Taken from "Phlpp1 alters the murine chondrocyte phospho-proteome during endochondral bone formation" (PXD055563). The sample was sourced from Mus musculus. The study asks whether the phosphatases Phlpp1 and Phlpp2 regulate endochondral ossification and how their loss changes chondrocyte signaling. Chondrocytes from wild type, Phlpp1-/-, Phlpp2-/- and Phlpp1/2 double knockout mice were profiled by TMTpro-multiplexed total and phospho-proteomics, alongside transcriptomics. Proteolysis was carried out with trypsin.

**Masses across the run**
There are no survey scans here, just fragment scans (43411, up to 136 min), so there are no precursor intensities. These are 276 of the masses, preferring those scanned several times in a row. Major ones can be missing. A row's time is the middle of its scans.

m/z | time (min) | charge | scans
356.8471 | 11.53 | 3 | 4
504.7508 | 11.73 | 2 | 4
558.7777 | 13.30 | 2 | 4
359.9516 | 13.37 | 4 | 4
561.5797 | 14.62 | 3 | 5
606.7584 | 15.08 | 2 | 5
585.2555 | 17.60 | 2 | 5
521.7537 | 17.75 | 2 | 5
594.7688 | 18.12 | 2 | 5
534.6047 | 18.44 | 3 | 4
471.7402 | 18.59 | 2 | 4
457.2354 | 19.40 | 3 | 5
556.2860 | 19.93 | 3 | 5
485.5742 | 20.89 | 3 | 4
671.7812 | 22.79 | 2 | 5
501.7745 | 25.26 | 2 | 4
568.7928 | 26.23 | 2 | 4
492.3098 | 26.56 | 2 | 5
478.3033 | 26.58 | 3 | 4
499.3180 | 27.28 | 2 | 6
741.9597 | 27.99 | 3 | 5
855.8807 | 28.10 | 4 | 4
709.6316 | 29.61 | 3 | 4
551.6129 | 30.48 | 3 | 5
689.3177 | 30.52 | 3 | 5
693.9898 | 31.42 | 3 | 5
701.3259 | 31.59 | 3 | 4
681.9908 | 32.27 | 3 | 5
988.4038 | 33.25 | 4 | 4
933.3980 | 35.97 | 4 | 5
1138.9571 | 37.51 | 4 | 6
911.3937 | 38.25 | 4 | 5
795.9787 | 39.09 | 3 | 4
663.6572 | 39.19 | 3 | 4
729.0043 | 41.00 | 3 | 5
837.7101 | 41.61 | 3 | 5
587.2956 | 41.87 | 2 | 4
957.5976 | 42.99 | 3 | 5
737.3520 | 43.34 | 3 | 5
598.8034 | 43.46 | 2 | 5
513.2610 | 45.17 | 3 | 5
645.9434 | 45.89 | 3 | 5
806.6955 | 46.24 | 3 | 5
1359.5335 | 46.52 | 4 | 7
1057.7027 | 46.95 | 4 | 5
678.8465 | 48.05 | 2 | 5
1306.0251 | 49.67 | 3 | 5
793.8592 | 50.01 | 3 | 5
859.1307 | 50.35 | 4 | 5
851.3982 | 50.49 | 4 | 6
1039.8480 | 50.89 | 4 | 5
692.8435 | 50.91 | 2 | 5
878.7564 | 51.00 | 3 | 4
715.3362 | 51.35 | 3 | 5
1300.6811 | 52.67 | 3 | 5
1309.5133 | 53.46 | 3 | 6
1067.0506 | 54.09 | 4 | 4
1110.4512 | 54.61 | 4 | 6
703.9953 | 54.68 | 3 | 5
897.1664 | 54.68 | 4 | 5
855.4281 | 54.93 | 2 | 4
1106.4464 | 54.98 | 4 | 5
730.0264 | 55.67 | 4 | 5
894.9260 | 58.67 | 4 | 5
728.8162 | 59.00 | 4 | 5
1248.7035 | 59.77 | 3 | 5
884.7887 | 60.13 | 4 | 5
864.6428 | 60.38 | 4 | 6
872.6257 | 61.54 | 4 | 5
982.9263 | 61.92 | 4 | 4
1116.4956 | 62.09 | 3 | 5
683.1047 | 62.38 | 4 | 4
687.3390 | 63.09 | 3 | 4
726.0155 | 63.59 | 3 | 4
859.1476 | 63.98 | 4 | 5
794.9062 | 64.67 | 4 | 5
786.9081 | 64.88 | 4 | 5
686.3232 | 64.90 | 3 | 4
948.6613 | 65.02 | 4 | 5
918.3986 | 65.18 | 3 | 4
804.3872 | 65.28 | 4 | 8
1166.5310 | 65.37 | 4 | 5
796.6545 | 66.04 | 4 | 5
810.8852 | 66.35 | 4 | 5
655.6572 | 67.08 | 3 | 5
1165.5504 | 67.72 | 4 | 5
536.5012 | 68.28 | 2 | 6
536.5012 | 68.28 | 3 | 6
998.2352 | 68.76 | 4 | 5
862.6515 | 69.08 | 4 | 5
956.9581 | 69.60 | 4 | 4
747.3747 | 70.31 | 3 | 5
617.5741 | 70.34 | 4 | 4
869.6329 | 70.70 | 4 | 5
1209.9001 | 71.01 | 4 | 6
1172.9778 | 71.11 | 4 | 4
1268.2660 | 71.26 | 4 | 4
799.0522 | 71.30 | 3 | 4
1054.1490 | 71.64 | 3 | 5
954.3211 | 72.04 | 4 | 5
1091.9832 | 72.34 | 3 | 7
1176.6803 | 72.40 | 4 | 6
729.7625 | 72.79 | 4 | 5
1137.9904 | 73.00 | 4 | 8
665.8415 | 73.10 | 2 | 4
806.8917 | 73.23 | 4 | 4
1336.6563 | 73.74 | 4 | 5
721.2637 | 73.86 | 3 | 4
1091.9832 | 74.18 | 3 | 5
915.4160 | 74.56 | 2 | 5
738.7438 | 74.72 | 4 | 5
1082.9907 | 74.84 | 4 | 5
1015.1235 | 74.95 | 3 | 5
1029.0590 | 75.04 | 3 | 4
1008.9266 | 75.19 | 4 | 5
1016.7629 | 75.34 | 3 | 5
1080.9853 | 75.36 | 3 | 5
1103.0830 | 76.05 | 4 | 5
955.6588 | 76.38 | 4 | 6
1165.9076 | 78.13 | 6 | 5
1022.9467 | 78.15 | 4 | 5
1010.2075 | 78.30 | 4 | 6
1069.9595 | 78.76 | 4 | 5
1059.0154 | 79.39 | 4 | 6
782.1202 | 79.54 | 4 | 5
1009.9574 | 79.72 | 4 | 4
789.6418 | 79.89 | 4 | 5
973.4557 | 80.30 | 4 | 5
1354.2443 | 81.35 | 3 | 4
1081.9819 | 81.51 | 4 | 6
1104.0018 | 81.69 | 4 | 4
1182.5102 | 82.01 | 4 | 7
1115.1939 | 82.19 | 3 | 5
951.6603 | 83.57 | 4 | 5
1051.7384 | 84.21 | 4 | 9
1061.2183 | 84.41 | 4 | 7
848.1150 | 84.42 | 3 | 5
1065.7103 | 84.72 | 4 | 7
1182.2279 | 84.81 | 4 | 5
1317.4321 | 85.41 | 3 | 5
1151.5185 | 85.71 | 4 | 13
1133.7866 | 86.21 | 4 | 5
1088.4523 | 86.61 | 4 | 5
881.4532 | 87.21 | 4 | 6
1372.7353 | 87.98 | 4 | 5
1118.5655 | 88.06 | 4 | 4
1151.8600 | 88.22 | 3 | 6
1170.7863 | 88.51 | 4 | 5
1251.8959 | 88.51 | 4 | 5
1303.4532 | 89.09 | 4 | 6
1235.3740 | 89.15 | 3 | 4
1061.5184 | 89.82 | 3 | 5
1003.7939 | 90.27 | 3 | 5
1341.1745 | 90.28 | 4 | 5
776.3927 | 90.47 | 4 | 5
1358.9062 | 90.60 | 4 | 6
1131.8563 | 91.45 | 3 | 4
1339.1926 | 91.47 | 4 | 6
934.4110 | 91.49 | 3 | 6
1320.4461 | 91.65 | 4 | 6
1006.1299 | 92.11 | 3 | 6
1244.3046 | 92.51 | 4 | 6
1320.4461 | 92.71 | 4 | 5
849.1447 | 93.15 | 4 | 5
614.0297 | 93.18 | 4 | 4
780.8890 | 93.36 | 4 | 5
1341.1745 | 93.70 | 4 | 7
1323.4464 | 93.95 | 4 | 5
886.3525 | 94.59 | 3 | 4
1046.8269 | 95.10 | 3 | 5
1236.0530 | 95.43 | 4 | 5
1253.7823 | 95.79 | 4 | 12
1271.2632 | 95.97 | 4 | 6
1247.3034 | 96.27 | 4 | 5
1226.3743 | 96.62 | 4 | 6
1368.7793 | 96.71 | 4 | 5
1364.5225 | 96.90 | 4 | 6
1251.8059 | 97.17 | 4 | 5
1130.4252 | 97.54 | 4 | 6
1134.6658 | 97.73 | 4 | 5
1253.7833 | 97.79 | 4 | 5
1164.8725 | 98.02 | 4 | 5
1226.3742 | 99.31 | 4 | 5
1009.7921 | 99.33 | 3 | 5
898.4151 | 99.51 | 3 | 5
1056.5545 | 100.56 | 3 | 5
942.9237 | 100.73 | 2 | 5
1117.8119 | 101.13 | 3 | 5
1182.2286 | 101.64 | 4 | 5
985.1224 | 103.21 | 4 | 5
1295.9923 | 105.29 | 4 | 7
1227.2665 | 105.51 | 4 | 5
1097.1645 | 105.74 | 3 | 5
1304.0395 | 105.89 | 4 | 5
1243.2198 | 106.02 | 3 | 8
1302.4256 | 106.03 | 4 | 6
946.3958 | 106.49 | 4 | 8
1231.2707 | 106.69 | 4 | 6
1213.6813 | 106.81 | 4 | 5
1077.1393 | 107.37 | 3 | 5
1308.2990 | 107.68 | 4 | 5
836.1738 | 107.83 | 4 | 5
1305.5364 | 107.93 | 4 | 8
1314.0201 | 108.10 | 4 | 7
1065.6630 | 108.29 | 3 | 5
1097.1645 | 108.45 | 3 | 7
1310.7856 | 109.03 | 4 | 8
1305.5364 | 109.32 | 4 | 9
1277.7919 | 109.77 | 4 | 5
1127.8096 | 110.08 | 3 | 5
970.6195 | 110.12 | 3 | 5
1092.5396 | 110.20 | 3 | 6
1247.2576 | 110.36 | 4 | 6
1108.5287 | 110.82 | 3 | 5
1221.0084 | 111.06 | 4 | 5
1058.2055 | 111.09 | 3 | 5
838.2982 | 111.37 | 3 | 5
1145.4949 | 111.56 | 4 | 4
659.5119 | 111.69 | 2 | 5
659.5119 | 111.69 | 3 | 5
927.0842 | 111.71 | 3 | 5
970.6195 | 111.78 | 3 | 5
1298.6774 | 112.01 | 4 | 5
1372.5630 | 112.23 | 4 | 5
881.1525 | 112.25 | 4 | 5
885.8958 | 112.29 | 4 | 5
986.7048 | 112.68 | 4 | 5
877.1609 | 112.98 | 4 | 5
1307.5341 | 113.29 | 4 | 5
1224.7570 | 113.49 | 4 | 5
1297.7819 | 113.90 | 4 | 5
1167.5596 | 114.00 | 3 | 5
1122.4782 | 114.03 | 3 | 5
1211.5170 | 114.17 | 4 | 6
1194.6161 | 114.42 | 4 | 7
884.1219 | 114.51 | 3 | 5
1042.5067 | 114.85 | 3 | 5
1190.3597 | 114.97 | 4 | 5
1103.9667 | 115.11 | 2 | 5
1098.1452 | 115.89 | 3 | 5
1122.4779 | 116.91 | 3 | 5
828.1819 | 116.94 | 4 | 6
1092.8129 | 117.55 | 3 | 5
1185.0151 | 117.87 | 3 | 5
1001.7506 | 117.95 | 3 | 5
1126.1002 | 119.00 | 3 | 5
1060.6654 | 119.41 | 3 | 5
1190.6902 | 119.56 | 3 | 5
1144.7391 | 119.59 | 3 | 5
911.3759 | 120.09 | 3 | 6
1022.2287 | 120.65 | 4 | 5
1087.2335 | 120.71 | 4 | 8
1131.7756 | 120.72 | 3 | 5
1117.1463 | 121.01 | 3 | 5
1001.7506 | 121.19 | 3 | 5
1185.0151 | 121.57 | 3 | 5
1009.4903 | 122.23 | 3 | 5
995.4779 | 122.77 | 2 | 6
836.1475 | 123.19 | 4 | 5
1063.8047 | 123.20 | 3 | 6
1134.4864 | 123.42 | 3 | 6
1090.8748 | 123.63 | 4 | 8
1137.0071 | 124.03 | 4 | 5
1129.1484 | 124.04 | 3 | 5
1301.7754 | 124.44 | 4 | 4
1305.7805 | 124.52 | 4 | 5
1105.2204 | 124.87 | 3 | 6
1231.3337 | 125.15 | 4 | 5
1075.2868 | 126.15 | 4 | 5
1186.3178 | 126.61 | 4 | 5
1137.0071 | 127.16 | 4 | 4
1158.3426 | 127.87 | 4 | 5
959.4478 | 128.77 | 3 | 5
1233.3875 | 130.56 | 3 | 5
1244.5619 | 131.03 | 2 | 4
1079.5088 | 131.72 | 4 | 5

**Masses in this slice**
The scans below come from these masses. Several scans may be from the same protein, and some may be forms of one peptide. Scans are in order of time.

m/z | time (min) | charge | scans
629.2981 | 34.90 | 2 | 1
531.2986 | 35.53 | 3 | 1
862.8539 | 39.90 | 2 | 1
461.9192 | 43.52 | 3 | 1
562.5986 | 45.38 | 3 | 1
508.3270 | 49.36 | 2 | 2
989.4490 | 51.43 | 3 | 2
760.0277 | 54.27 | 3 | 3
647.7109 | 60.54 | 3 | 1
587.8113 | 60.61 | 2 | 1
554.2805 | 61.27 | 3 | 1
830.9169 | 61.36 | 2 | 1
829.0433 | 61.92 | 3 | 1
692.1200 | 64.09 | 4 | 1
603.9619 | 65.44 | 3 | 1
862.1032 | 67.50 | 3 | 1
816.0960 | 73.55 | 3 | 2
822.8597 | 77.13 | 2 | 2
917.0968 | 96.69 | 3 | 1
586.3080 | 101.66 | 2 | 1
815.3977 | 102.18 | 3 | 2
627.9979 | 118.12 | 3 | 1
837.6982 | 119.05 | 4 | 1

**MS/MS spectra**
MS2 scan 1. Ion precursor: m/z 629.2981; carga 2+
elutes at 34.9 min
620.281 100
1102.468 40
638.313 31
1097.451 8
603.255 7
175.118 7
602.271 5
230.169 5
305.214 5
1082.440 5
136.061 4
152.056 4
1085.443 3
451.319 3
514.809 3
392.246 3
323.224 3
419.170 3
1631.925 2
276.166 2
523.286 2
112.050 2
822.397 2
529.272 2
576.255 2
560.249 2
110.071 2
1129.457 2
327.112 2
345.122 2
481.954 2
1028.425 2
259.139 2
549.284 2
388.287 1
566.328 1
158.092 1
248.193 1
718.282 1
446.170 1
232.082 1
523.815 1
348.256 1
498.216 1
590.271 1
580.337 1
Ion assignments:
ion	m/z
y(1) +R	175.118
y(2) +T	276.166
y(5) +PSC(cam)	620.281
b(1) +(tmtpro)-S	392.246
b(2) +M	523.286
b(3) +D	638.313
b(5) +PS	822.397
y(1)-NH3	158.092
y(2)-NH3	259.139
y(3)-NH3	419.170
y(5)-H2O	602.271
y(5)-NH3	603.255
y(6)-NH3	718.282
internal PSC(cam)-H2O	327.112
internal PSC(cam)	345.122
internal PSC(cam)T	446.170
whole tag	305.214
Proposed peptides: {"(tmtpro)-SMDPSC(cam)TR": "99%"}
Source protein: Myeloid-associated differentiation marker (Myadm, O35682)

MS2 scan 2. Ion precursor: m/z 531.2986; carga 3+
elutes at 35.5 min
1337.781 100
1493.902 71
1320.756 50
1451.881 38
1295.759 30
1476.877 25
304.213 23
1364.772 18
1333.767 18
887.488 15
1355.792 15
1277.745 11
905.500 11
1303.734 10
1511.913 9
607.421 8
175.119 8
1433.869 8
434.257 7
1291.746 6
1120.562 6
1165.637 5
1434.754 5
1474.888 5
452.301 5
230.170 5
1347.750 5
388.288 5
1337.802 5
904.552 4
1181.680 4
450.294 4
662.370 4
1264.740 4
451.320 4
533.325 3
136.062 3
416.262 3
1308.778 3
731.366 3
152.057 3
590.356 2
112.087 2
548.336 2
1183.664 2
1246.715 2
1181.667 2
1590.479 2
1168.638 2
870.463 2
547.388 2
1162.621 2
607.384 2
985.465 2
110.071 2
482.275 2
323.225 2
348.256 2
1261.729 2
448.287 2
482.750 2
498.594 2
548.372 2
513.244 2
Ion assignments:
ion	m/z
y(1) +R	175.119
y(2) +K(tmtpro)	607.421
y(2)++	304.213
b(1) +(tmtpro)-E	434.257
b(2) +R	590.356
b(5) +S(ph)LD	985.465
y(5)-H3PO4	904.552
b(5)-H3PO4	887.488
immonium R-NH3	112.087
Proposed peptides: {"(tmtpro)-ERS(ph)LDK(tmtpro)R": "90%"}
Source protein: Membrane-associated guanylate kinase, WW and PDZ domain-containing protein 1 (Magi1, Q6RHR9)

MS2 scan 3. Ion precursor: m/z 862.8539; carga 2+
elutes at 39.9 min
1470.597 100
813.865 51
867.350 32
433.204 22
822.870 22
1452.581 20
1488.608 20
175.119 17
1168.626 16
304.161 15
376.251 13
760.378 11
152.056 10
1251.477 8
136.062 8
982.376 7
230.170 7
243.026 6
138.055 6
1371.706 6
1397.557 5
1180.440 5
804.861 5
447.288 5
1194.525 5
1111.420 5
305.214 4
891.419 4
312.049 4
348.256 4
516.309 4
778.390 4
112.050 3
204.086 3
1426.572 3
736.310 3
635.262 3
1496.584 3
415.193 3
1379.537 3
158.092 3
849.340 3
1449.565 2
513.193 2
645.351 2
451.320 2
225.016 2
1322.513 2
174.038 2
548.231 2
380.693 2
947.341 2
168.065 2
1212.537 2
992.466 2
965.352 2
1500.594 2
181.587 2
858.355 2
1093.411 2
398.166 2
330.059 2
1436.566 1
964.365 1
Ion assignments:
ion	m/z
y(1) +R	175.119
y(2) +E	304.161
y(3) +E	433.204
y(4) +D	548.231
y(5) +S	635.262
y(6) +T	736.310
y(7) +M	867.350
y(8) +D	982.376
y(9) +E	1111.420
b(1) +(tmtpro)-A	376.251
b(2) +A	447.288
b(5) +S(ph)ED	858.355
y(1)-NH3	158.092
y(3)-H2O	415.193
y(7)-H2O	849.340
y(8)-H2O	964.365
y(8)-NH3	965.352
y(9)-H2O	1093.411
y(10)-H3PO4	1180.440
y(11)-H3PO4	1251.477
b(3)-H3PO4	516.309
b(4)-H3PO4	645.351
b(5)-H3PO4	760.378
b(6)-H3PO4	891.419
b(7)-H3PO4	992.466
b(9)-H3PO4	1194.525
a(1)	348.256
prec-H3PO4++	813.865
whole tag	305.214
Proposed peptides: {"(tmtpro)-AAS(ph)EDMTSDEER": "99%"}
Source protein: Protein capicua homolog (Cic, Q924A2)

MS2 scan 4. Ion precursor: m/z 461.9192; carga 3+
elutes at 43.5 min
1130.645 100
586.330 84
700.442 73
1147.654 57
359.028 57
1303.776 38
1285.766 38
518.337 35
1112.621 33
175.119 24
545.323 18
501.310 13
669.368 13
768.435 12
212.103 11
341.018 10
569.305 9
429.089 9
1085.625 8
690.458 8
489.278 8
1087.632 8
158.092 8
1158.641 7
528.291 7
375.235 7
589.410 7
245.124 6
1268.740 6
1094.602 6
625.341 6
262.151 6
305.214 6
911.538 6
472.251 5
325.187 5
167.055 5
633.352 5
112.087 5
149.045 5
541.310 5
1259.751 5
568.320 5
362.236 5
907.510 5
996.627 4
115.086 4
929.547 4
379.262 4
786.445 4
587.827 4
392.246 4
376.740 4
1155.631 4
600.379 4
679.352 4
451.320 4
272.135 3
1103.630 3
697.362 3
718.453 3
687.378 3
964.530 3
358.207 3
Ion assignments:
ion	m/z
y(1) +R	175.119
y(2) +S	262.151
y(3) +L	375.235
y(4) +N	489.278
y(5) +P	586.330
b(1) +(tmtpro)-G	362.236
b(2) +R	518.337
y(1)-NH3	158.092
y(2)-NH3	245.124
y(3)-NH3	358.207
y(4)-NH3	472.251
y(5)-H2O	568.320
y(5)-NH3	569.305
y(6)-H3PO4	669.368
y(7)-H3PO4	768.435
b(2)-NH3	501.310
b(3)-NH3	600.379
b(4)-H3PO4	700.442
b(6)-H3PO4	911.538
a(3)	589.410
internal PNL	325.187
immonium R-NH3	112.087
whole tag	305.214
Proposed peptides: {"(tmtpro)-GRVT(ph)PNLSR": "99%"}
Source protein: Protein Aster-A (Gramd1a, Q8VEF1)

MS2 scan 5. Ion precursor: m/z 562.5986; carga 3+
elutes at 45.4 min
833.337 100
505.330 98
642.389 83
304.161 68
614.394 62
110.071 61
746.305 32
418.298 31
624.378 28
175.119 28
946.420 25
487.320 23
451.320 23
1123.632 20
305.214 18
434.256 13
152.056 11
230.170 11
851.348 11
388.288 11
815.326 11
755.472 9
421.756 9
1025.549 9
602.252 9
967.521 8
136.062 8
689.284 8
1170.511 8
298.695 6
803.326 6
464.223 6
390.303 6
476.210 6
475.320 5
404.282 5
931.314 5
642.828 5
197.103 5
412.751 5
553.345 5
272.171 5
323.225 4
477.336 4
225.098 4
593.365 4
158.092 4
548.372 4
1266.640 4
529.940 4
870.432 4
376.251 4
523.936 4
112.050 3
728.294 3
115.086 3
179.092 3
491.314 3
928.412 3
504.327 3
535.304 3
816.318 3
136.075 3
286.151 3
Ion assignments:
ion	m/z
y(1) +R	175.119
y(2) +E	304.161
y(4) +GD	476.210
y(9)	931.314
b(1) +(tmtpro)-I	418.298
b(2) +S	505.330
b(3) +H	642.389
b(4) +L	755.472
b(5)++ +S	421.756
y(1)-NH3	158.092
y(2)-H2O	286.151
y(6)-H3PO4	602.252
y(7)-H3PO4	689.284
y(8)-H3PO4	746.305
y(9)-H3PO4	833.337
y(10)-H3PO4	946.420
y(12)-H3PO4	1170.511
b(2)-H2O	487.320
b(3)-H2O	624.378
b(5)-H2O++	412.751
b(11)-H3PO4++	642.828
a(1)	390.303
a(2)	477.336
a(3)	614.394
prec-H3PO4+++	529.940
internal SH-CO	197.103
internal SH	225.098
immonium H	110.071
whole tag	305.214
Proposed peptides: {"(tmtpro)-ISHLSGSGS(ph)GDER": "85%", "(tmtpro)-ISHLSGS(ph)GSGDER": "15%"}
The doubt is over which residue is modified.
Source protein: RNA-binding protein 15 (Rbm15, Q0VBL3)

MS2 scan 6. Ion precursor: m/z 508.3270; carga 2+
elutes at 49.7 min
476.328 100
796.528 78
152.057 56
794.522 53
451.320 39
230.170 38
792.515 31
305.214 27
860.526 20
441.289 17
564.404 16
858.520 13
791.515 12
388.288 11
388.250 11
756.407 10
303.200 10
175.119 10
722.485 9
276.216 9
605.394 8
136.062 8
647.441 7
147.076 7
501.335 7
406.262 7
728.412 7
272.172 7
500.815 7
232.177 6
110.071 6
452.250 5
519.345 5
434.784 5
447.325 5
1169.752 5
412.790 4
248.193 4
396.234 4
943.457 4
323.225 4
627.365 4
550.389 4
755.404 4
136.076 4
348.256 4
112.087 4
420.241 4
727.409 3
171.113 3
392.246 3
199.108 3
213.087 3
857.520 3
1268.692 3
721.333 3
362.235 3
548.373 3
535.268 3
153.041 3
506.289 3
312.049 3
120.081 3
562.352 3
Ion assignments: -
Proposed peptides: not identified

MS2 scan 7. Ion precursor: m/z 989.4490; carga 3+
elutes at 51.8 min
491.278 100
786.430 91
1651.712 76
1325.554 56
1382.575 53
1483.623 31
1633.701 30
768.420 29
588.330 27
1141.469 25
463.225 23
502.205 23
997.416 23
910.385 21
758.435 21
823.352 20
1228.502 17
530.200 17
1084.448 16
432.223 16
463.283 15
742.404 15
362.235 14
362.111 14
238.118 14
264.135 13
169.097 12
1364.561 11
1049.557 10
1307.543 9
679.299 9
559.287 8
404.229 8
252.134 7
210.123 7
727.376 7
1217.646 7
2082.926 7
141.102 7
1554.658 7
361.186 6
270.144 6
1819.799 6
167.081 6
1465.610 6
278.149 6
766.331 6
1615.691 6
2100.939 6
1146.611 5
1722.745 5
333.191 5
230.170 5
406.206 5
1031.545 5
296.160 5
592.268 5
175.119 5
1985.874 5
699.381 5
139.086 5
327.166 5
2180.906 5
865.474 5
Ion assignments:
ion	m/z
y(1) +R	175.119
y(4) +SSG	406.206
y(5) +G	463.225
y(6) +E	592.268
y(7) +S	679.299
y(8) +S	766.331
y(9) +G	823.352
y(10) +S	910.385
y(11) +S	997.416
y(12) +S	1084.448
y(13) +G	1141.469
y(14) +S	1228.502
y(15) +P	1325.554
y(16) +G	1382.575
y(17) +T	1483.623
y(18) +A	1554.658
y(19) +P	1651.712
y(20) +A	1722.745
y(21) +P	1819.799
y(24) +PPS(ph)	2180.906
b(1) +(tmtpro)-G	362.235
b(2) +E	491.278
b(3) +P	588.330
b(5) +PT	786.430
y(15)-H2O	1307.543
y(16)-H2O	1364.561
y(17)-H2O	1465.610
y(19)-H2O	1633.701
y(23)-H3PO4	1985.874
y(24)-H3PO4	2082.926
b(5)-H2O	768.420
b(6)-H2O	865.474
b(8)-H3PO4	1049.557
b(9)-H3PO4	1146.611
b(10)-H3PO4	1217.646
a(2)	463.283
a(5)	758.435
internal PA-CO	141.102
internal PA	169.097
internal PAT-H2O	252.134
internal PAT	270.144
internal PPT-H2O	278.149
internal PPT	296.160
internal PATG	327.166
internal PPS(ph)	362.111
internal PPS(ph)PA	530.200
Proposed peptides: {"(tmtpro)-GEPPTPPS(ph)PAPATGPSGSSSGSSEGSSGR": "98%"}
Source protein: Protein capicua homolog (Cic, Q924A2)

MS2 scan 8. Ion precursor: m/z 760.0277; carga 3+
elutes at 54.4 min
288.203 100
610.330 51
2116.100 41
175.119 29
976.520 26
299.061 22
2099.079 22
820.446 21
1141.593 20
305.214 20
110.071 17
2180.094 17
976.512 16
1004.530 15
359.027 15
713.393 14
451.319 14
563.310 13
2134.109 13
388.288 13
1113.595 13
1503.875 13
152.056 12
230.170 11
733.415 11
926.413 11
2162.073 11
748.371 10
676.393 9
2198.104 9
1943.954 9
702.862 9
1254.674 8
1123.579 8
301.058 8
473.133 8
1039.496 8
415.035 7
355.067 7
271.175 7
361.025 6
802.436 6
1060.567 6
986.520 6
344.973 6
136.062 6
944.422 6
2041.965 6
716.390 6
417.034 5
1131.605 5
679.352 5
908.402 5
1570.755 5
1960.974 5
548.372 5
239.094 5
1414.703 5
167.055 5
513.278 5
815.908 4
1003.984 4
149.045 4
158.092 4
Ion assignments:
ion	m/z
y(1) +R	175.119
y(5)	513.278
y(6) +P	610.330
b(3) +(tmtpro)-NSG	563.310
b(4) +L	676.393
b(5) +G	733.415
b(6) +S	820.446
b(8) +PS	1004.530
b(9) +H	1141.593
b(10) +L	1254.674
b(11) +C(cam)	1414.703
y(1)-NH3	158.092
y(7)-H3PO4	679.352
y(9)-H3PO4	926.413
y(10)-H3PO4	1039.496
b(5)-NH3	716.390
b(6)-H2O	802.436
b(8)-H2O	986.520
b(9)-H2O	1123.579
b(13)-H3PO4	1570.755
a(9)	1113.595
immonium H	110.071
whole tag	305.214
Proposed peptides: {"(tmtpro)-NSGLGSPSHLC(cam)SS(ph)PPGPSR": "95%"}
Source protein: RING finger protein unkempt homolog (Unk, Q8BL48)

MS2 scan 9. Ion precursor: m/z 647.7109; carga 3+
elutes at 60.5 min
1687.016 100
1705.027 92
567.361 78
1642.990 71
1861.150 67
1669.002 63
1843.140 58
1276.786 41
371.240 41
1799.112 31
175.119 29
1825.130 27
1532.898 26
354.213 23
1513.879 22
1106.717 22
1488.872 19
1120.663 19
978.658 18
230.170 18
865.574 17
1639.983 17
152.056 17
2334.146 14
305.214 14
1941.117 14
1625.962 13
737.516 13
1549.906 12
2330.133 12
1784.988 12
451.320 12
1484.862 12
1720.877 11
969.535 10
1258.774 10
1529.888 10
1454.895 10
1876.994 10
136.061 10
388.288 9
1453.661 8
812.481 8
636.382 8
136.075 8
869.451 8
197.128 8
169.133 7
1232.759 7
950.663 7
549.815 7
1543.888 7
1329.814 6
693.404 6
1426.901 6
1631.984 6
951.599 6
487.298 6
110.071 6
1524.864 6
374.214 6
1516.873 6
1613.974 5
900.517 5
Ion assignments:
ion	m/z
y(1) +R	175.119
y(3) +PV	371.240
y(5) +PV	567.361
b(1) +(tmtpro)-K(tmtpro)	737.516
b(2) +Q	865.574
b(3) +I	978.658
b(4) +Q	1106.717
y(3)-NH3	354.213
y(6)-H3PO4	636.382
b(6)-H3PO4	1276.786
a(3)	950.663
prec	1941.117
whole tag	305.214
Proposed peptides: {"(tmtpro)-K(tmtpro)QIQTS(ph)PVPVR": "95%"}
Source protein: Serine/threonine-protein kinase LATS2 (Lats2, Q7TSJ6)

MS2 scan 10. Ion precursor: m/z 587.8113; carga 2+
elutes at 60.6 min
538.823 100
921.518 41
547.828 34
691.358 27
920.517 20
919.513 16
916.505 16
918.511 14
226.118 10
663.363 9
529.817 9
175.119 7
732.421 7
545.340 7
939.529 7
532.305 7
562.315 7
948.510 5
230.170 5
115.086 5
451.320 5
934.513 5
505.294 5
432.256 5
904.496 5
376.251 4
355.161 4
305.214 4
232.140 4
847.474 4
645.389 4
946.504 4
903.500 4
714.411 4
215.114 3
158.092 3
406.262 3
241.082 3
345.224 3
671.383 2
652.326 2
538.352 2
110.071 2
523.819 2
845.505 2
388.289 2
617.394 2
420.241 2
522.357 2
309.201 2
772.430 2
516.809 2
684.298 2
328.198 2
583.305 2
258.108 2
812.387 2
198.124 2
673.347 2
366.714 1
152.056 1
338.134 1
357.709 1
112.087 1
Ion assignments:
ion	m/z
y(1) +R	175.119
y(2) +G	232.140
y(3) +L	345.224
y(4) +S	432.256
y(5) +I	545.340
b(1) +(tmtpro)-T	406.262
y(1)-NH3	158.092
y(2)-NH3	215.114
y(3)-NH3	328.198
y(7)-H3PO4	671.383
b(3)-H3PO4	532.305
b(4)-H3PO4	645.389
b(5)-H3PO4	732.421
b(5)-H2O	812.387
b(6)-H3PO4	845.505
prec-H3PO4++	538.823
immonium R-NH3	112.087
whole tag	305.214
Proposed peptides: {"(tmtpro)-TGS(ph)ISLGR": "98%"}
Source protein: StAR-related lipid transfer protein 13 (Stard13, Q923Q2)

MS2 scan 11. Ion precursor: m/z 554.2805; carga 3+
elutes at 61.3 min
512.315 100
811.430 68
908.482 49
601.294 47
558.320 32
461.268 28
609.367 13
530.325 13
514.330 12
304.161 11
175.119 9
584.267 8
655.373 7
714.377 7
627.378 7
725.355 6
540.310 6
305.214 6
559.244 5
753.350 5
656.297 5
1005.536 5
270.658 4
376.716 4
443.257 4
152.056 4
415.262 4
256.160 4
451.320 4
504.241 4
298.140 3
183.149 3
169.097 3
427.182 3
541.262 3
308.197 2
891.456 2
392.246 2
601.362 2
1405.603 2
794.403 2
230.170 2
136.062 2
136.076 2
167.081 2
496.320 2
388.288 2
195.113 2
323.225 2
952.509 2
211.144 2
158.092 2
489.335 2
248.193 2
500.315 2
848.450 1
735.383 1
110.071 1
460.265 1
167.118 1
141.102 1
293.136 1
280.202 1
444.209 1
Ion assignments:
ion	m/z
y(1) +R	175.119
y(2) +E	304.161
y(4) +AE	504.241
y(5) +P	601.294
y(6) +L	714.377
y(7) +P	811.430
y(8) +P	908.482
y(9) +P	1005.536
b(1) +(tmtpro)-S	392.246
b(2) +S(ph)	559.244
b(3) +P	656.297
b(4) +P	753.350
y(1)-NH3	158.092
y(5)-NH3	584.267
y(7)-NH3	794.403
y(8)-NH3	891.456
b(2)-H3PO4	461.268
b(3)-H3PO4	558.320
b(4)-H3PO4	655.373
a(4)	725.355
internal PA-CO	141.102
internal PP-CO	167.118
internal PA	169.097
internal PL-CO	183.149
internal PP	195.113
internal PL	211.144
internal PAE	298.140
internal PPL	308.197
internal PAEE	427.182
whole tag	305.214
Proposed peptides: {"(tmtpro)-SS(ph)PPPPLPAEER": "98%"}
Source protein: Protein capicua homolog (Cic, Q924A2)

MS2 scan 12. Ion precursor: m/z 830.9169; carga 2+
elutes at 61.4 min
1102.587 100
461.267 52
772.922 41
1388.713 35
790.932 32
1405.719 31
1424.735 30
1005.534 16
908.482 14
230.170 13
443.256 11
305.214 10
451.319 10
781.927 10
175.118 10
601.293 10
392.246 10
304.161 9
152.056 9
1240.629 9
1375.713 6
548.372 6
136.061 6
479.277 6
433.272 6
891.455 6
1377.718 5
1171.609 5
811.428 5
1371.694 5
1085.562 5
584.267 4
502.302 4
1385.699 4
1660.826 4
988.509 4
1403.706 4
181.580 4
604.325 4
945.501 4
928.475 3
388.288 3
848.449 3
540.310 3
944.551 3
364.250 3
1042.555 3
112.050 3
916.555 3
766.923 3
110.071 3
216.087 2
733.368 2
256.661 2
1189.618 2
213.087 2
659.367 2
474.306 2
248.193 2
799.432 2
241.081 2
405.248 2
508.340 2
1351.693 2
The same neutral mass as scan 11, in a different charge state and at about the same time. The peaks in common include scan 11's b(1), y(1), y(2), y(5), y(7), y(8) and y(9).
Ion assignments:
ion	m/z
y(1) +R	175.118
y(2) +E	304.161
y(5) +PAE	601.293
y(7) +PL	811.428
y(8) +P	908.482
y(9) +P	1005.534
y(10) +P	1102.587
b(1) +(tmtpro)-S	392.246
y(5)-NH3	584.267
y(8)-NH3	891.455
y(9)-NH3	988.509
y(10)-NH3	1085.562
y(11)-H3PO4	1171.609
b(2)-H3PO4	461.267
a(1)	364.250
prec-H3PO4++	781.927
prec	1660.826
internal PPPL	405.248
internal PPPPL	502.302
whole tag	305.214
Proposed peptides: {"(tmtpro)-SS(ph)PPPPLPAEER": "95%"}
Source protein: Protein capicua homolog (Cic, Q924A2)

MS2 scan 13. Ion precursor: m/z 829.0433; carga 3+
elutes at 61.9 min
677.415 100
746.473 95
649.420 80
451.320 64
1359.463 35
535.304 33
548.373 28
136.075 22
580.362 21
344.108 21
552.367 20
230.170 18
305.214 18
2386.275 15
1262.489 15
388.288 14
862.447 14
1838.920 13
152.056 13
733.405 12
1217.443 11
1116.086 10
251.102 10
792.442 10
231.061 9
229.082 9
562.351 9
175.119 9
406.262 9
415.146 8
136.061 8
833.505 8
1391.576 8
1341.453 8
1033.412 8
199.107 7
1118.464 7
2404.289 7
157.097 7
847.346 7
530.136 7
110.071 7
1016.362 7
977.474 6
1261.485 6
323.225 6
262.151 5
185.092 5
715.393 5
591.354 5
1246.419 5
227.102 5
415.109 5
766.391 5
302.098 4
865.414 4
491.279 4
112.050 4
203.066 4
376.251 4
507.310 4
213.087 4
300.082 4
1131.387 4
Ion assignments:
ion	m/z
y(1) +K(tmtpro)	451.320
y(2) +T	552.367
y(3) +P	649.420
y(4) +P	746.473
y(5) +S	833.505
b(1) +(tmtpro)-T	406.262
b(2) +E	535.304
b(4) +PT	733.405
b(5) +E	862.447
b(6) +D	977.474
b(4)-H2O	715.393
b(10)-H3PO4	1391.576
a(2)	507.310
internal SP-CO	157.097
internal SP	185.092
internal PT	199.107
internal DD-CO	203.066
internal EP	227.102
internal DD	231.061
internal YS	251.102
immonium Y	136.075
whole tag	305.214
Proposed peptides: {"(tmtpro)-TEPTEDS(ph)DDDYSPPTK(tmtpro)": "85%", "(tmtpro)-TEPTEDSDDDY(ph)SPPTK(tmtpro)": "10%"}
The doubt is over which residue is modified.
Source protein: General transcription factor II-I (Gtf2i, G3UYD0)

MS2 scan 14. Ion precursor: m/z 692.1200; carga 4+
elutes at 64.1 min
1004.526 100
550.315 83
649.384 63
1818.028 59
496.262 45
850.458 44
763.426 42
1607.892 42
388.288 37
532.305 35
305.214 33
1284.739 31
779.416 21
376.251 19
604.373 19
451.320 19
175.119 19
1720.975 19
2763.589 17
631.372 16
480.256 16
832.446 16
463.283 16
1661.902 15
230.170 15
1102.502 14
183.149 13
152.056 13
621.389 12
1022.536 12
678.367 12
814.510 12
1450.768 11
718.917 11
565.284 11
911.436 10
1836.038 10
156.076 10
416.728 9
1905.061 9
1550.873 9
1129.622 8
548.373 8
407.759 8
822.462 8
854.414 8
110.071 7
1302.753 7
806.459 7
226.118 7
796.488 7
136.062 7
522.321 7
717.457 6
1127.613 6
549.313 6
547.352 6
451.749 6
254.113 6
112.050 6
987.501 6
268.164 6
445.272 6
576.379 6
Ion assignments:
ion	m/z
y(1) +R	175.119
y(4) +PSH	496.262
y(9)	1102.502
b(1) +(tmtpro)-A	376.251
b(2) +S	463.283
b(3) +S	550.315
b(4) +V	649.384
b(5) +N	763.426
b(6) +S	850.458
y(5)-H3PO4	565.284
y(6)-H3PO4	678.367
y(7)-H3PO4	779.416
y(9)-H3PO4	1004.526
y(10)-H3PO4++	718.917
y(11)-H3PO4	1550.873
y(12)-H3PO4	1607.892
y(13)-H3PO4	1720.975
y(14)-H3PO4	1818.028
y(15)-H3PO4	1905.061
b(2)-H2O	445.272
b(3)-H2O	532.305
b(4)-H2O	631.372
b(6)-H2O	832.446
a(3)	522.321
a(4)	621.389
a(6)	822.462
internal PQ	226.118
internal PLG	268.164
internal NK(tmtpro)	547.352
internal GNK(tmtpro)	604.373
internal LGNK(tmtpro)	717.457
internal PLGNK(tmtpro)	814.510
immonium H	110.071
whole tag	305.214
Proposed peptides: {"(tmtpro)-ASSVNSPLGNK(tmtpro)PQTLS(ph)PSHR": "99%"}
Source protein: Zinc finger C2HC domain-containing protein 1A (Zc2hc1a, Q8BJH1)

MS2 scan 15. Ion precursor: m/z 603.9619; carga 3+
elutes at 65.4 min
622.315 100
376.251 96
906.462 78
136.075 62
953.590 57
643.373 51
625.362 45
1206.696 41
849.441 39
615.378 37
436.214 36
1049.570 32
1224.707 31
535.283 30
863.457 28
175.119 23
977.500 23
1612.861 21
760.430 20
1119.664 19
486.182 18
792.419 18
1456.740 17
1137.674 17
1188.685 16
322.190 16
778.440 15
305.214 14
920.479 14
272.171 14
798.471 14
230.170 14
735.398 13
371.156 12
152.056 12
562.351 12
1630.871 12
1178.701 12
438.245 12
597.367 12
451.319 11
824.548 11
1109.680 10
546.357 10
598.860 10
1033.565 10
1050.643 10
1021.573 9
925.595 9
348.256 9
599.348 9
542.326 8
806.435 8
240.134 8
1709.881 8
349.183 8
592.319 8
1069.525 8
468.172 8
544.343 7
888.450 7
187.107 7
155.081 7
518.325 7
Ion assignments:
ion	m/z
y(1) +R	175.119
y(3) +SS	349.183
y(4) +S	436.214
y(5) +V	535.283
y(6) +S	622.315
y(7) +L	735.398
y(8) +G	792.419
y(9) +G	849.441
y(10) +G	906.462
y(11) +Y	1069.525
b(1) +(tmtpro)-A	376.251
y(10)-H2O	888.450
b(3)-H3PO4	542.326
b(4)-H3PO4	643.373
b(5)-H3PO4	806.435
b(6)-H3PO4	863.457
b(7)-H3PO4	920.479
b(8)-H3PO4	977.500
a(1)	348.256
internal SV	187.107
immonium Y	136.075
whole tag	305.214
Proposed peptides: {"(tmtpro)-APS(ph)TYGGGLSVSSSR": "85%", "(tmtpro)-APST(ph)YGGGLSVSSSR": "10%"}
The doubt is over which residue is modified.
Source protein: Keratin, type I cytoskeletal 14 (KRT14, P02533, Homo sapiens) (or a close relative), a common contaminant

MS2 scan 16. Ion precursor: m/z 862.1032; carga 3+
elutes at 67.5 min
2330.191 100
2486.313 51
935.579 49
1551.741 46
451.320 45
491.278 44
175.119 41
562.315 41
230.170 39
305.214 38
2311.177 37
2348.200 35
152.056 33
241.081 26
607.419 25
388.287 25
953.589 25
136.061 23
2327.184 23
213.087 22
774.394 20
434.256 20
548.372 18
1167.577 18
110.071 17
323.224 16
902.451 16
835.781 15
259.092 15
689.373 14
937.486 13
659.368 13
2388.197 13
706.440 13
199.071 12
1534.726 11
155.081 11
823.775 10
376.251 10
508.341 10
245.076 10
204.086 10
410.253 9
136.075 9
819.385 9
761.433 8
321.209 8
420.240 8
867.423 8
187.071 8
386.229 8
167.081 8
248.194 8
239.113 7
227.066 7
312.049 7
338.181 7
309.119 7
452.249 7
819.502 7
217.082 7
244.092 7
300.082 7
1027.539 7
Ion assignments:
ion	m/z
y(1) +R	175.119
y(2) +Y	338.181
y(5) +HTI	689.373
y(7) +TF	937.486
y(9) +TE	1167.577
y(13)	1551.741
b(1) +(tmtpro)-E	434.256
y(13)-NH3	1534.726
b(3)-H3PO4	935.579
immonium H	110.071
immonium Y	136.075
whole tag	305.214
Proposed peptides: {"(tmtpro)-EK(tmtpro)S(ph)PGTETETFHTIYR": "85%"}
Source protein: Transmembrane protein 186 (Tmem186, Q9CR76)

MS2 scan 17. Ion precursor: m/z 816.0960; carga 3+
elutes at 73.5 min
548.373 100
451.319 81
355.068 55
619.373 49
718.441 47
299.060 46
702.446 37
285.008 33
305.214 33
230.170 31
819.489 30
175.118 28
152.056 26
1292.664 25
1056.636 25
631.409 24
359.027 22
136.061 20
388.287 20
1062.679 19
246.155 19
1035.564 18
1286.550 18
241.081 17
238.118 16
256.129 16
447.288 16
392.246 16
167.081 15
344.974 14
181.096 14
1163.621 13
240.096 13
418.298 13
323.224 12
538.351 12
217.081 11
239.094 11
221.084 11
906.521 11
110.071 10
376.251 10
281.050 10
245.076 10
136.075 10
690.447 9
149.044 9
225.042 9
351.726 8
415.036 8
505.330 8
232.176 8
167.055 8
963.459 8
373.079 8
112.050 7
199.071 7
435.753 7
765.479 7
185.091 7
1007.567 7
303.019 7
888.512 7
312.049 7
Ion assignments:
ion	m/z
y(1) +K(tmtpro)	451.319
y(2) +P	548.373
b(1) +(tmtpro)-S	392.246
b(2) +L	505.330
b(3) +N	619.373
b(4) +V	718.441
b(5) +T	819.489
b(6) +S	906.521
b(7) +E	1035.564
b(8) +Q	1163.621
b(9) +E	1292.664
y(3)-H3PO4	631.409
y(4)-H3PO4	702.446
y(4)-H3PO4++	351.726
y(8)-H3PO4	1056.636
b(6)-H2O	888.512
a(4)	690.447
a(7)	1007.567
internal PS-H2O	167.081
internal PS	185.091
internal SE-H2O	199.071
internal SE	217.081
internal PSA-H2O	238.118
internal PSA	256.129
whole tag	305.214
Proposed peptides: {"(tmtpro)-SLNVTSEQEPSAVAT(ph)PK(tmtpro)": "99%"}
Source protein: Protein ELYS (Ahctf1, Q8CJF7)

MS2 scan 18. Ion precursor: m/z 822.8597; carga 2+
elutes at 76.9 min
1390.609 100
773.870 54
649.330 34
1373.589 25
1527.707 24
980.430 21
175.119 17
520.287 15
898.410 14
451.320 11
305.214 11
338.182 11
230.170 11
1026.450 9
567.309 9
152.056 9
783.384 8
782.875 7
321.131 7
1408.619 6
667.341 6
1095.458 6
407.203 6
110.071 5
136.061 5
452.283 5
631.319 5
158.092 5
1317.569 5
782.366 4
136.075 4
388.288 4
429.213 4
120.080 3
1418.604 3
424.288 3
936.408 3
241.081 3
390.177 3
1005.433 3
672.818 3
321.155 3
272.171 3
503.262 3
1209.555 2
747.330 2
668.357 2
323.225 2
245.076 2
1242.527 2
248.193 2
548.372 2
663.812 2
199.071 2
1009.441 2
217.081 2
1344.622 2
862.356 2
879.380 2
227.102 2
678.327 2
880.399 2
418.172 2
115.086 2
Ion assignments:
ion	m/z
y(1) +R	175.119
y(2) +Y	338.182
b(1) +(tmtpro)-F	452.283
b(2) +D	567.309
b(3) +T	668.357
b(4) +D	783.384
b(5) +D	898.410
y(1)-NH3	158.092
y(2)-NH3	321.155
y(3)-H3PO4	407.203
y(4)-H3PO4	520.287
y(5)-H3PO4	649.330
y(7)-H3PO4	879.380
y(8)-H3PO4	980.430
y(9)-H3PO4	1095.458
b(5)-H2O	880.399
b(6)-H2O	1009.441
b(8)-H3PO4	1209.555
a(1)	424.288
prec-H3PO4++	773.870
internal DT-H2O	199.071
internal DT	217.081
internal DE	245.076
immonium F	120.080
immonium Y	136.075
whole tag	305.214
Proposed peptides: {"(tmtpro)-FDTDDELS(ph)YR": "99%"}
Source protein: Unconventional myosin-X (Myo10, F8VQB6)

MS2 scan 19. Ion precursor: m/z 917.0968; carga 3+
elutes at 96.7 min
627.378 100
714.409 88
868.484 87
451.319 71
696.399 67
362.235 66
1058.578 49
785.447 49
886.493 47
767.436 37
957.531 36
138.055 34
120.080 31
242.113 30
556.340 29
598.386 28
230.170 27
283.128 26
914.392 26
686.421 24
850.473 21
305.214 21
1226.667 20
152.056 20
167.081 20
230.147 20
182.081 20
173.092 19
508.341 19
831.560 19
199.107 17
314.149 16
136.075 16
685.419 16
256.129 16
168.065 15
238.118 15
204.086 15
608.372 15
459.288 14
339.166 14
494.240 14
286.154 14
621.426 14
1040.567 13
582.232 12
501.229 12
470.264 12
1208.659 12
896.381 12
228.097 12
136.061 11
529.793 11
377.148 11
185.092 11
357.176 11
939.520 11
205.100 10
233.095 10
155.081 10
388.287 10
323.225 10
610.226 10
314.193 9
Ion assignments:
ion	m/z
y(1) +Y	182.081
y(2) +T	283.128
y(9)	914.392
b(1) +(tmtpro)-G	362.235
b(2) +P	459.288
b(3) +P	556.340
b(4) +A	627.378
b(5) +S	714.409
b(6) +A	785.447
b(7) +T	886.493
b(8) +A	957.531
b(9) +T	1058.578
b(11) +PA	1226.667
y(9)-H2O	896.381
b(5)-H2O	696.399
b(6)-H2O	767.436
b(7)-H2O	868.484
b(8)-H2O	939.520
b(9)-H2O	1040.567
b(11)-H2O	1208.659
internal AT-H2O	155.081
internal PS-H2O	167.081
internal AT	173.092
internal PS	185.092
internal TP	199.107
internal MT-CO	205.100
internal MT	233.095
internal PAS-H2O	238.118
internal PAS	256.129
internal PSAT	357.176
internal TGSM	377.148
internal PSATGS	501.229
internal PTS(ph)PF	610.226
immonium F	120.080
immonium Y	136.075
whole tag	305.214
Proposed peptides: {"(tmtpro)-GPPASATATPAPTS(ph)PFPSATGSMTY": "85%", "(tmtpro)-GPPASATATPAPT(ph)SPFPSATGSMTY": "10%"}
The doubt is over which residue is modified.
Source protein: Protein capicua homolog (Cic, Q924A2)

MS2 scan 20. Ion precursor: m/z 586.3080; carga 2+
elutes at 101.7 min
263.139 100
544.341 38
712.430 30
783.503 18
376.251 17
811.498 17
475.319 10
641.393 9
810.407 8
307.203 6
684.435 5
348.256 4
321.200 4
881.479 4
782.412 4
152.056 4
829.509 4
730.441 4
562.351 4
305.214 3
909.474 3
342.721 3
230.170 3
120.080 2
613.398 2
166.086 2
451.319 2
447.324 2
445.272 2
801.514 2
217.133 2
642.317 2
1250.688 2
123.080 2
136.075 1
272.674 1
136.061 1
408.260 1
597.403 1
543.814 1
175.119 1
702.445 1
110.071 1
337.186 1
Ion assignments:
ion	m/z
y(1) +F	166.086
y(2) +P	263.139
b(1) +(tmtpro)-A	376.251
b(2) +V	475.319
b(3) +S(ph)	642.317
b(5) +PA	810.407
b(6) +V	909.474
b(3)-H3PO4	544.341
b(4)-H3PO4	641.393
b(5)-H3PO4	712.430
b(6)-H3PO4	811.498
a(1)	348.256
a(2)	447.324
a(5)	782.412
a(6)	881.479
immonium F	120.080
whole tag	305.214
Proposed peptides: {"(tmtpro)-AVS(ph)PAVPF": "99%"}
Source protein: Protein capicua homolog (Cic, Q924A2)

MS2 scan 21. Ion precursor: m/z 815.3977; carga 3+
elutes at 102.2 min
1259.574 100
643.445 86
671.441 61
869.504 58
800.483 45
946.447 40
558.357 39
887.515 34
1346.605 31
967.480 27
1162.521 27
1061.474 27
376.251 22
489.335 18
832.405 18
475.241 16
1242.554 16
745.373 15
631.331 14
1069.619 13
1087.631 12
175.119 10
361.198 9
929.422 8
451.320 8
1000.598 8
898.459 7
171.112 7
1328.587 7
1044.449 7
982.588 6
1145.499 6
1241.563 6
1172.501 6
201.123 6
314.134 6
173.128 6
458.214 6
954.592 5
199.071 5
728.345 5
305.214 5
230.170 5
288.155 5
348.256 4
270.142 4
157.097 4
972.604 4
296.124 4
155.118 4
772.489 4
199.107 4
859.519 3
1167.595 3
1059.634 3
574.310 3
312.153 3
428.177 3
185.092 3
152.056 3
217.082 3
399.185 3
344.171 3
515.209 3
Ion assignments:
ion	m/z
y(1) +R	175.119
y(2) +W	361.198
y(3) +N	475.241
y(4) +V	574.310
y(5) +G	631.331
y(6) +N	745.373
y(7) +S	832.405
y(8) +N	946.447
y(9) +D	1061.474
y(10) +T	1162.521
y(11) +P	1259.574
y(12) +S	1346.605
b(1) +(tmtpro)-A	376.251
b(2) +L	489.335
b(5) +S(ph)IE	898.459
y(2)-NH3	344.171
y(3)-NH3	458.214
y(6)-NH3	728.345
y(8)-NH3	929.422
y(9)-NH3	1044.449
y(10)-NH3	1145.499
y(11)-H2O	1241.563
y(11)-NH3	1242.554
y(12)-H2O	1328.587
b(3)-H3PO4	558.357
b(4)-H3PO4	671.441
b(5)-H3PO4	800.483
b(6)-H3PO4	887.515
b(6)-H2O	967.480
b(7)-H3PO4	1000.598
b(8)-H3PO4	1087.631
b(8)-H2O	1167.595
a(1)	348.256
internal GV	157.097
internal PT-CO	171.112
internal SL-CO	173.128
internal SP	185.092
internal ES-H2O	199.071
internal PT	199.107
internal SL	201.123
internal ES	217.082
internal SLS-H2O	270.142
internal SLS	288.155
internal PTD-H2O	296.124
internal PTD	314.134
internal PTDN	428.177
internal PTDNS	515.209
whole tag	305.214
Proposed peptides: {"(tmtpro)-ALS(ph)IESLSPTDNSNGVNWR": "99%"}
Source protein: StAR-related lipid transfer protein 13 (Stard13, Q923Q2)

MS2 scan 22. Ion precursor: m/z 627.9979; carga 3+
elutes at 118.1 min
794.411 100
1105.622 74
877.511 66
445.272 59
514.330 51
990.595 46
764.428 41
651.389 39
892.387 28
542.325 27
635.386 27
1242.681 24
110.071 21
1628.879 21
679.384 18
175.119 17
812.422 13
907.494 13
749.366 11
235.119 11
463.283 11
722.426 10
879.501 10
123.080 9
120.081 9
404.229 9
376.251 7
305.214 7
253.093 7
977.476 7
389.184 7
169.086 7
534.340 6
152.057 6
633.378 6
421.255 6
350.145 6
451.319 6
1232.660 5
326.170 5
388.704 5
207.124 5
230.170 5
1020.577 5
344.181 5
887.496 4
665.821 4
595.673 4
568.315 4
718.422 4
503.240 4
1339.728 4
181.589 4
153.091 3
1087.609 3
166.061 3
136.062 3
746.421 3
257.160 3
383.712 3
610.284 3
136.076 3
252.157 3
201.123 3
Ion assignments:
ion	m/z
y(1) +R	175.119
y(3) +FV	421.255
y(4) +I	534.340
y(5) +T	635.386
y(6) +E	764.428
y(7) +L	877.511
y(8) +I	990.595
y(9) +D	1105.622
y(10) +H	1242.681
y(11) +P	1339.728
b(1) +(tmtpro)-A	376.251
b(4)++ +S(ph)PH	389.184
b(5) +D	892.387
b(6)++ +I	503.240
y(2)-NH3	257.160
y(3)-NH3	404.229
y(6)-H2O	746.421
y(9)-H2O	1087.609
b(2)-H3PO4	445.272
b(3)-H3PO4	542.325
b(4)-H3PO4	679.384
b(5)-H3PO4	794.411
b(6)-H3PO4	907.494
b(7)-H3PO4	1020.577
b(9)-H2O++	665.821
internal PH-CO	207.124
internal PH	235.119
internal HD	253.093
internal LET-H2O	326.170
internal LET	344.181
internal PHD	350.145
immonium H	110.071
immonium F	120.081
whole tag	305.214
Proposed peptides: {"(tmtpro)-AS(ph)PHDILETIFVR": "99%"}
Source protein: Autophagy-related protein 13 (Atg13, Q91YI1)

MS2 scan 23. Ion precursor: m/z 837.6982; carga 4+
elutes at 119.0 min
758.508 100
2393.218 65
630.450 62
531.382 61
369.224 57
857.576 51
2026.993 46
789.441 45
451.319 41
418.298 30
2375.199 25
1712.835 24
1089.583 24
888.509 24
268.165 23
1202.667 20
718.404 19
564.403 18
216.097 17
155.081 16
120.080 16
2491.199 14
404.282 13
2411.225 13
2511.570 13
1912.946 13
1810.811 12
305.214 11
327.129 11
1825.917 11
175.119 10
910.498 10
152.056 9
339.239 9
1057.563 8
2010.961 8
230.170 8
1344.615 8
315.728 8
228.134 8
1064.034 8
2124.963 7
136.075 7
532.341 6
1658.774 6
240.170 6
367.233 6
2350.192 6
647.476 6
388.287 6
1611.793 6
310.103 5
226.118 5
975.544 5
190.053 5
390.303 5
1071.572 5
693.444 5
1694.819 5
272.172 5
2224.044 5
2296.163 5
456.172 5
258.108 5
Ion assignments:
ion	m/z
y(1) +R	175.119
y(2) +P	272.172
y(3) +P	369.224
y(16)	1810.811
y(19) +NSI	2124.963
y(20) +V	2224.044
y(23) +PGL	2491.199
b(1) +(tmtpro)-L	418.298
b(2) +L	531.382
b(3) +V	630.450
b(4) +Q	758.508
b(5) +V	857.576
y(15)-H3PO4	1611.793
y(16)-H3PO4	1712.835
y(17)-H3PO4	1825.917
y(18)-H3PO4	1912.946
y(19)-H3PO4	2026.993
y(22)-H3PO4	2296.163
y(23)-H3PO4	2393.218
a(1)	390.303
internal PG	155.081
internal VQ	228.134
internal PGL	268.165
internal VPGL	367.233
whole tag	305.214
Proposed peptides: {"(tmtpro)-LLVQVPGLVNSITATSEASC(cam)LPSRT(ph)PPR": "35%", "(tmtpro)-LLVQVPGLVNSITATS(ph)EASC(cam)LPSRTPPR": "15%", "(tmtpro)-LLVQVPGLVNSITATSEASC(cam)LPS(ph)RTPPR": "15%", "(tmtpro)-LLVQVPGLVNSITAT(ph)SEASC(cam)LPSRTPPR": "10%"}
The doubt is over which residue is modified.
Source protein: Centriolar satellite-associated tubulin polyglutamylase complex regulator 1 (Cstpp1, Q8BHR8), if the peptide is right

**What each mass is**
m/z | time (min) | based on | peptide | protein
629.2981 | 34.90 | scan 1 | (tmtpro)-SMDPSC(cam)TR | Myadm
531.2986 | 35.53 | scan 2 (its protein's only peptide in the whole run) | (tmtpro)-ERS(ph)LDK(tmtpro)R | Magi1 (rests on one peptide)
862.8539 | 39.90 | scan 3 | (tmtpro)-AAS(ph)EDMTSDEER | Cic
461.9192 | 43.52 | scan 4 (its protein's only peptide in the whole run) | (tmtpro)-GRVT(ph)PNLSR | Gramd1a (rests on one peptide)
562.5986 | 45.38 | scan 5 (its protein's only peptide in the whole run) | (tmtpro)-ISHLSGSGS(ph)GDER (site uncertain) | Rbm15 (rests on one peptide)
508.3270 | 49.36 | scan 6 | unassigned | -
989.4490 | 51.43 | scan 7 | (tmtpro)-GEPPTPPS(ph)PAPATGPSGSSSGSSEGSSGR | Cic
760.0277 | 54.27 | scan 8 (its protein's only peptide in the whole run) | (tmtpro)-NSGLGSPSHLC(cam)SS(ph)PPGPSR | Unk (rests on one peptide)
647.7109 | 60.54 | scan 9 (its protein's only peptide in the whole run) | (tmtpro)-K(tmtpro)QIQTS(ph)PVPVR | Lats2 (rests on one peptide)
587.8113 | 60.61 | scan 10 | (tmtpro)-TGS(ph)ISLGR | Stard13
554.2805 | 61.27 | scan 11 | (tmtpro)-SS(ph)PPPPLPAEER | Cic
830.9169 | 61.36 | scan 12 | (tmtpro)-SS(ph)PPPPLPAEER | Cic
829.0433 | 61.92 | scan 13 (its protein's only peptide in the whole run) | (tmtpro)-TEPTEDS(ph)DDDYSPPTK(tmtpro) (site uncertain) | Gtf2i (rests on one peptide)
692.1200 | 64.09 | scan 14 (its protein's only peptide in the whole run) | (tmtpro)-ASSVNSPLGNK(tmtpro)PQTLS(ph)PSHR | Zc2hc1a (rests on one peptide)
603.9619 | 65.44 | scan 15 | (tmtpro)-APS(ph)TYGGGLSVSSSR (site uncertain) | KRT14 of Homo sapiens (or a close relative), a contaminant
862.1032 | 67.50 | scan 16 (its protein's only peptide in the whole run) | (tmtpro)-EK(tmtpro)S(ph)PGTETETFHTIYR | Tmem186 (rests on one peptide)
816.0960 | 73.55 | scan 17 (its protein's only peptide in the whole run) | (tmtpro)-SLNVTSEQEPSAVAT(ph)PK(tmtpro) | Ahctf1 (rests on one peptide)
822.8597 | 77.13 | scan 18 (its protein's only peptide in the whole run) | (tmtpro)-FDTDDELS(ph)YR | Myo10 (rests on one peptide)
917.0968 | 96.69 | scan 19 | (tmtpro)-GPPASATATPAPTS(ph)PFPSATGSMTY (site uncertain) | Cic
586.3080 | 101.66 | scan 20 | (tmtpro)-AVS(ph)PAVPF | Cic
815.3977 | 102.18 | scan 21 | (tmtpro)-ALS(ph)IESLSPTDNSNGVNWR | Stard13
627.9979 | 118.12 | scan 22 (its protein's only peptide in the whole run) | (tmtpro)-AS(ph)PHDILETIFVR | Atg13 (rests on one peptide)
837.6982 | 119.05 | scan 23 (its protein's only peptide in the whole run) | (tmtpro)-LLVQVPGLVNSITATSEASC(cam)LPSRT(ph)PPR (only a guess) | Cstpp1, if the peptide is right (rests on one peptide)

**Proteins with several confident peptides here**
- Scans 3, 7, 11, 12, 19 and 20: 5 peptides of Protein capicua homolog (Cic, Q924A2). These scans cover residues 764-771, 1336-1347, 2040-2064, 2147-2158 and 2188-2216 of its 2510 residues.
- Scans 10 and 21: 2 peptides of StAR-related lipid transfer protein 13 (Stard13, Q923Q2). These scans cover residues 409-435 of its 1113 residues.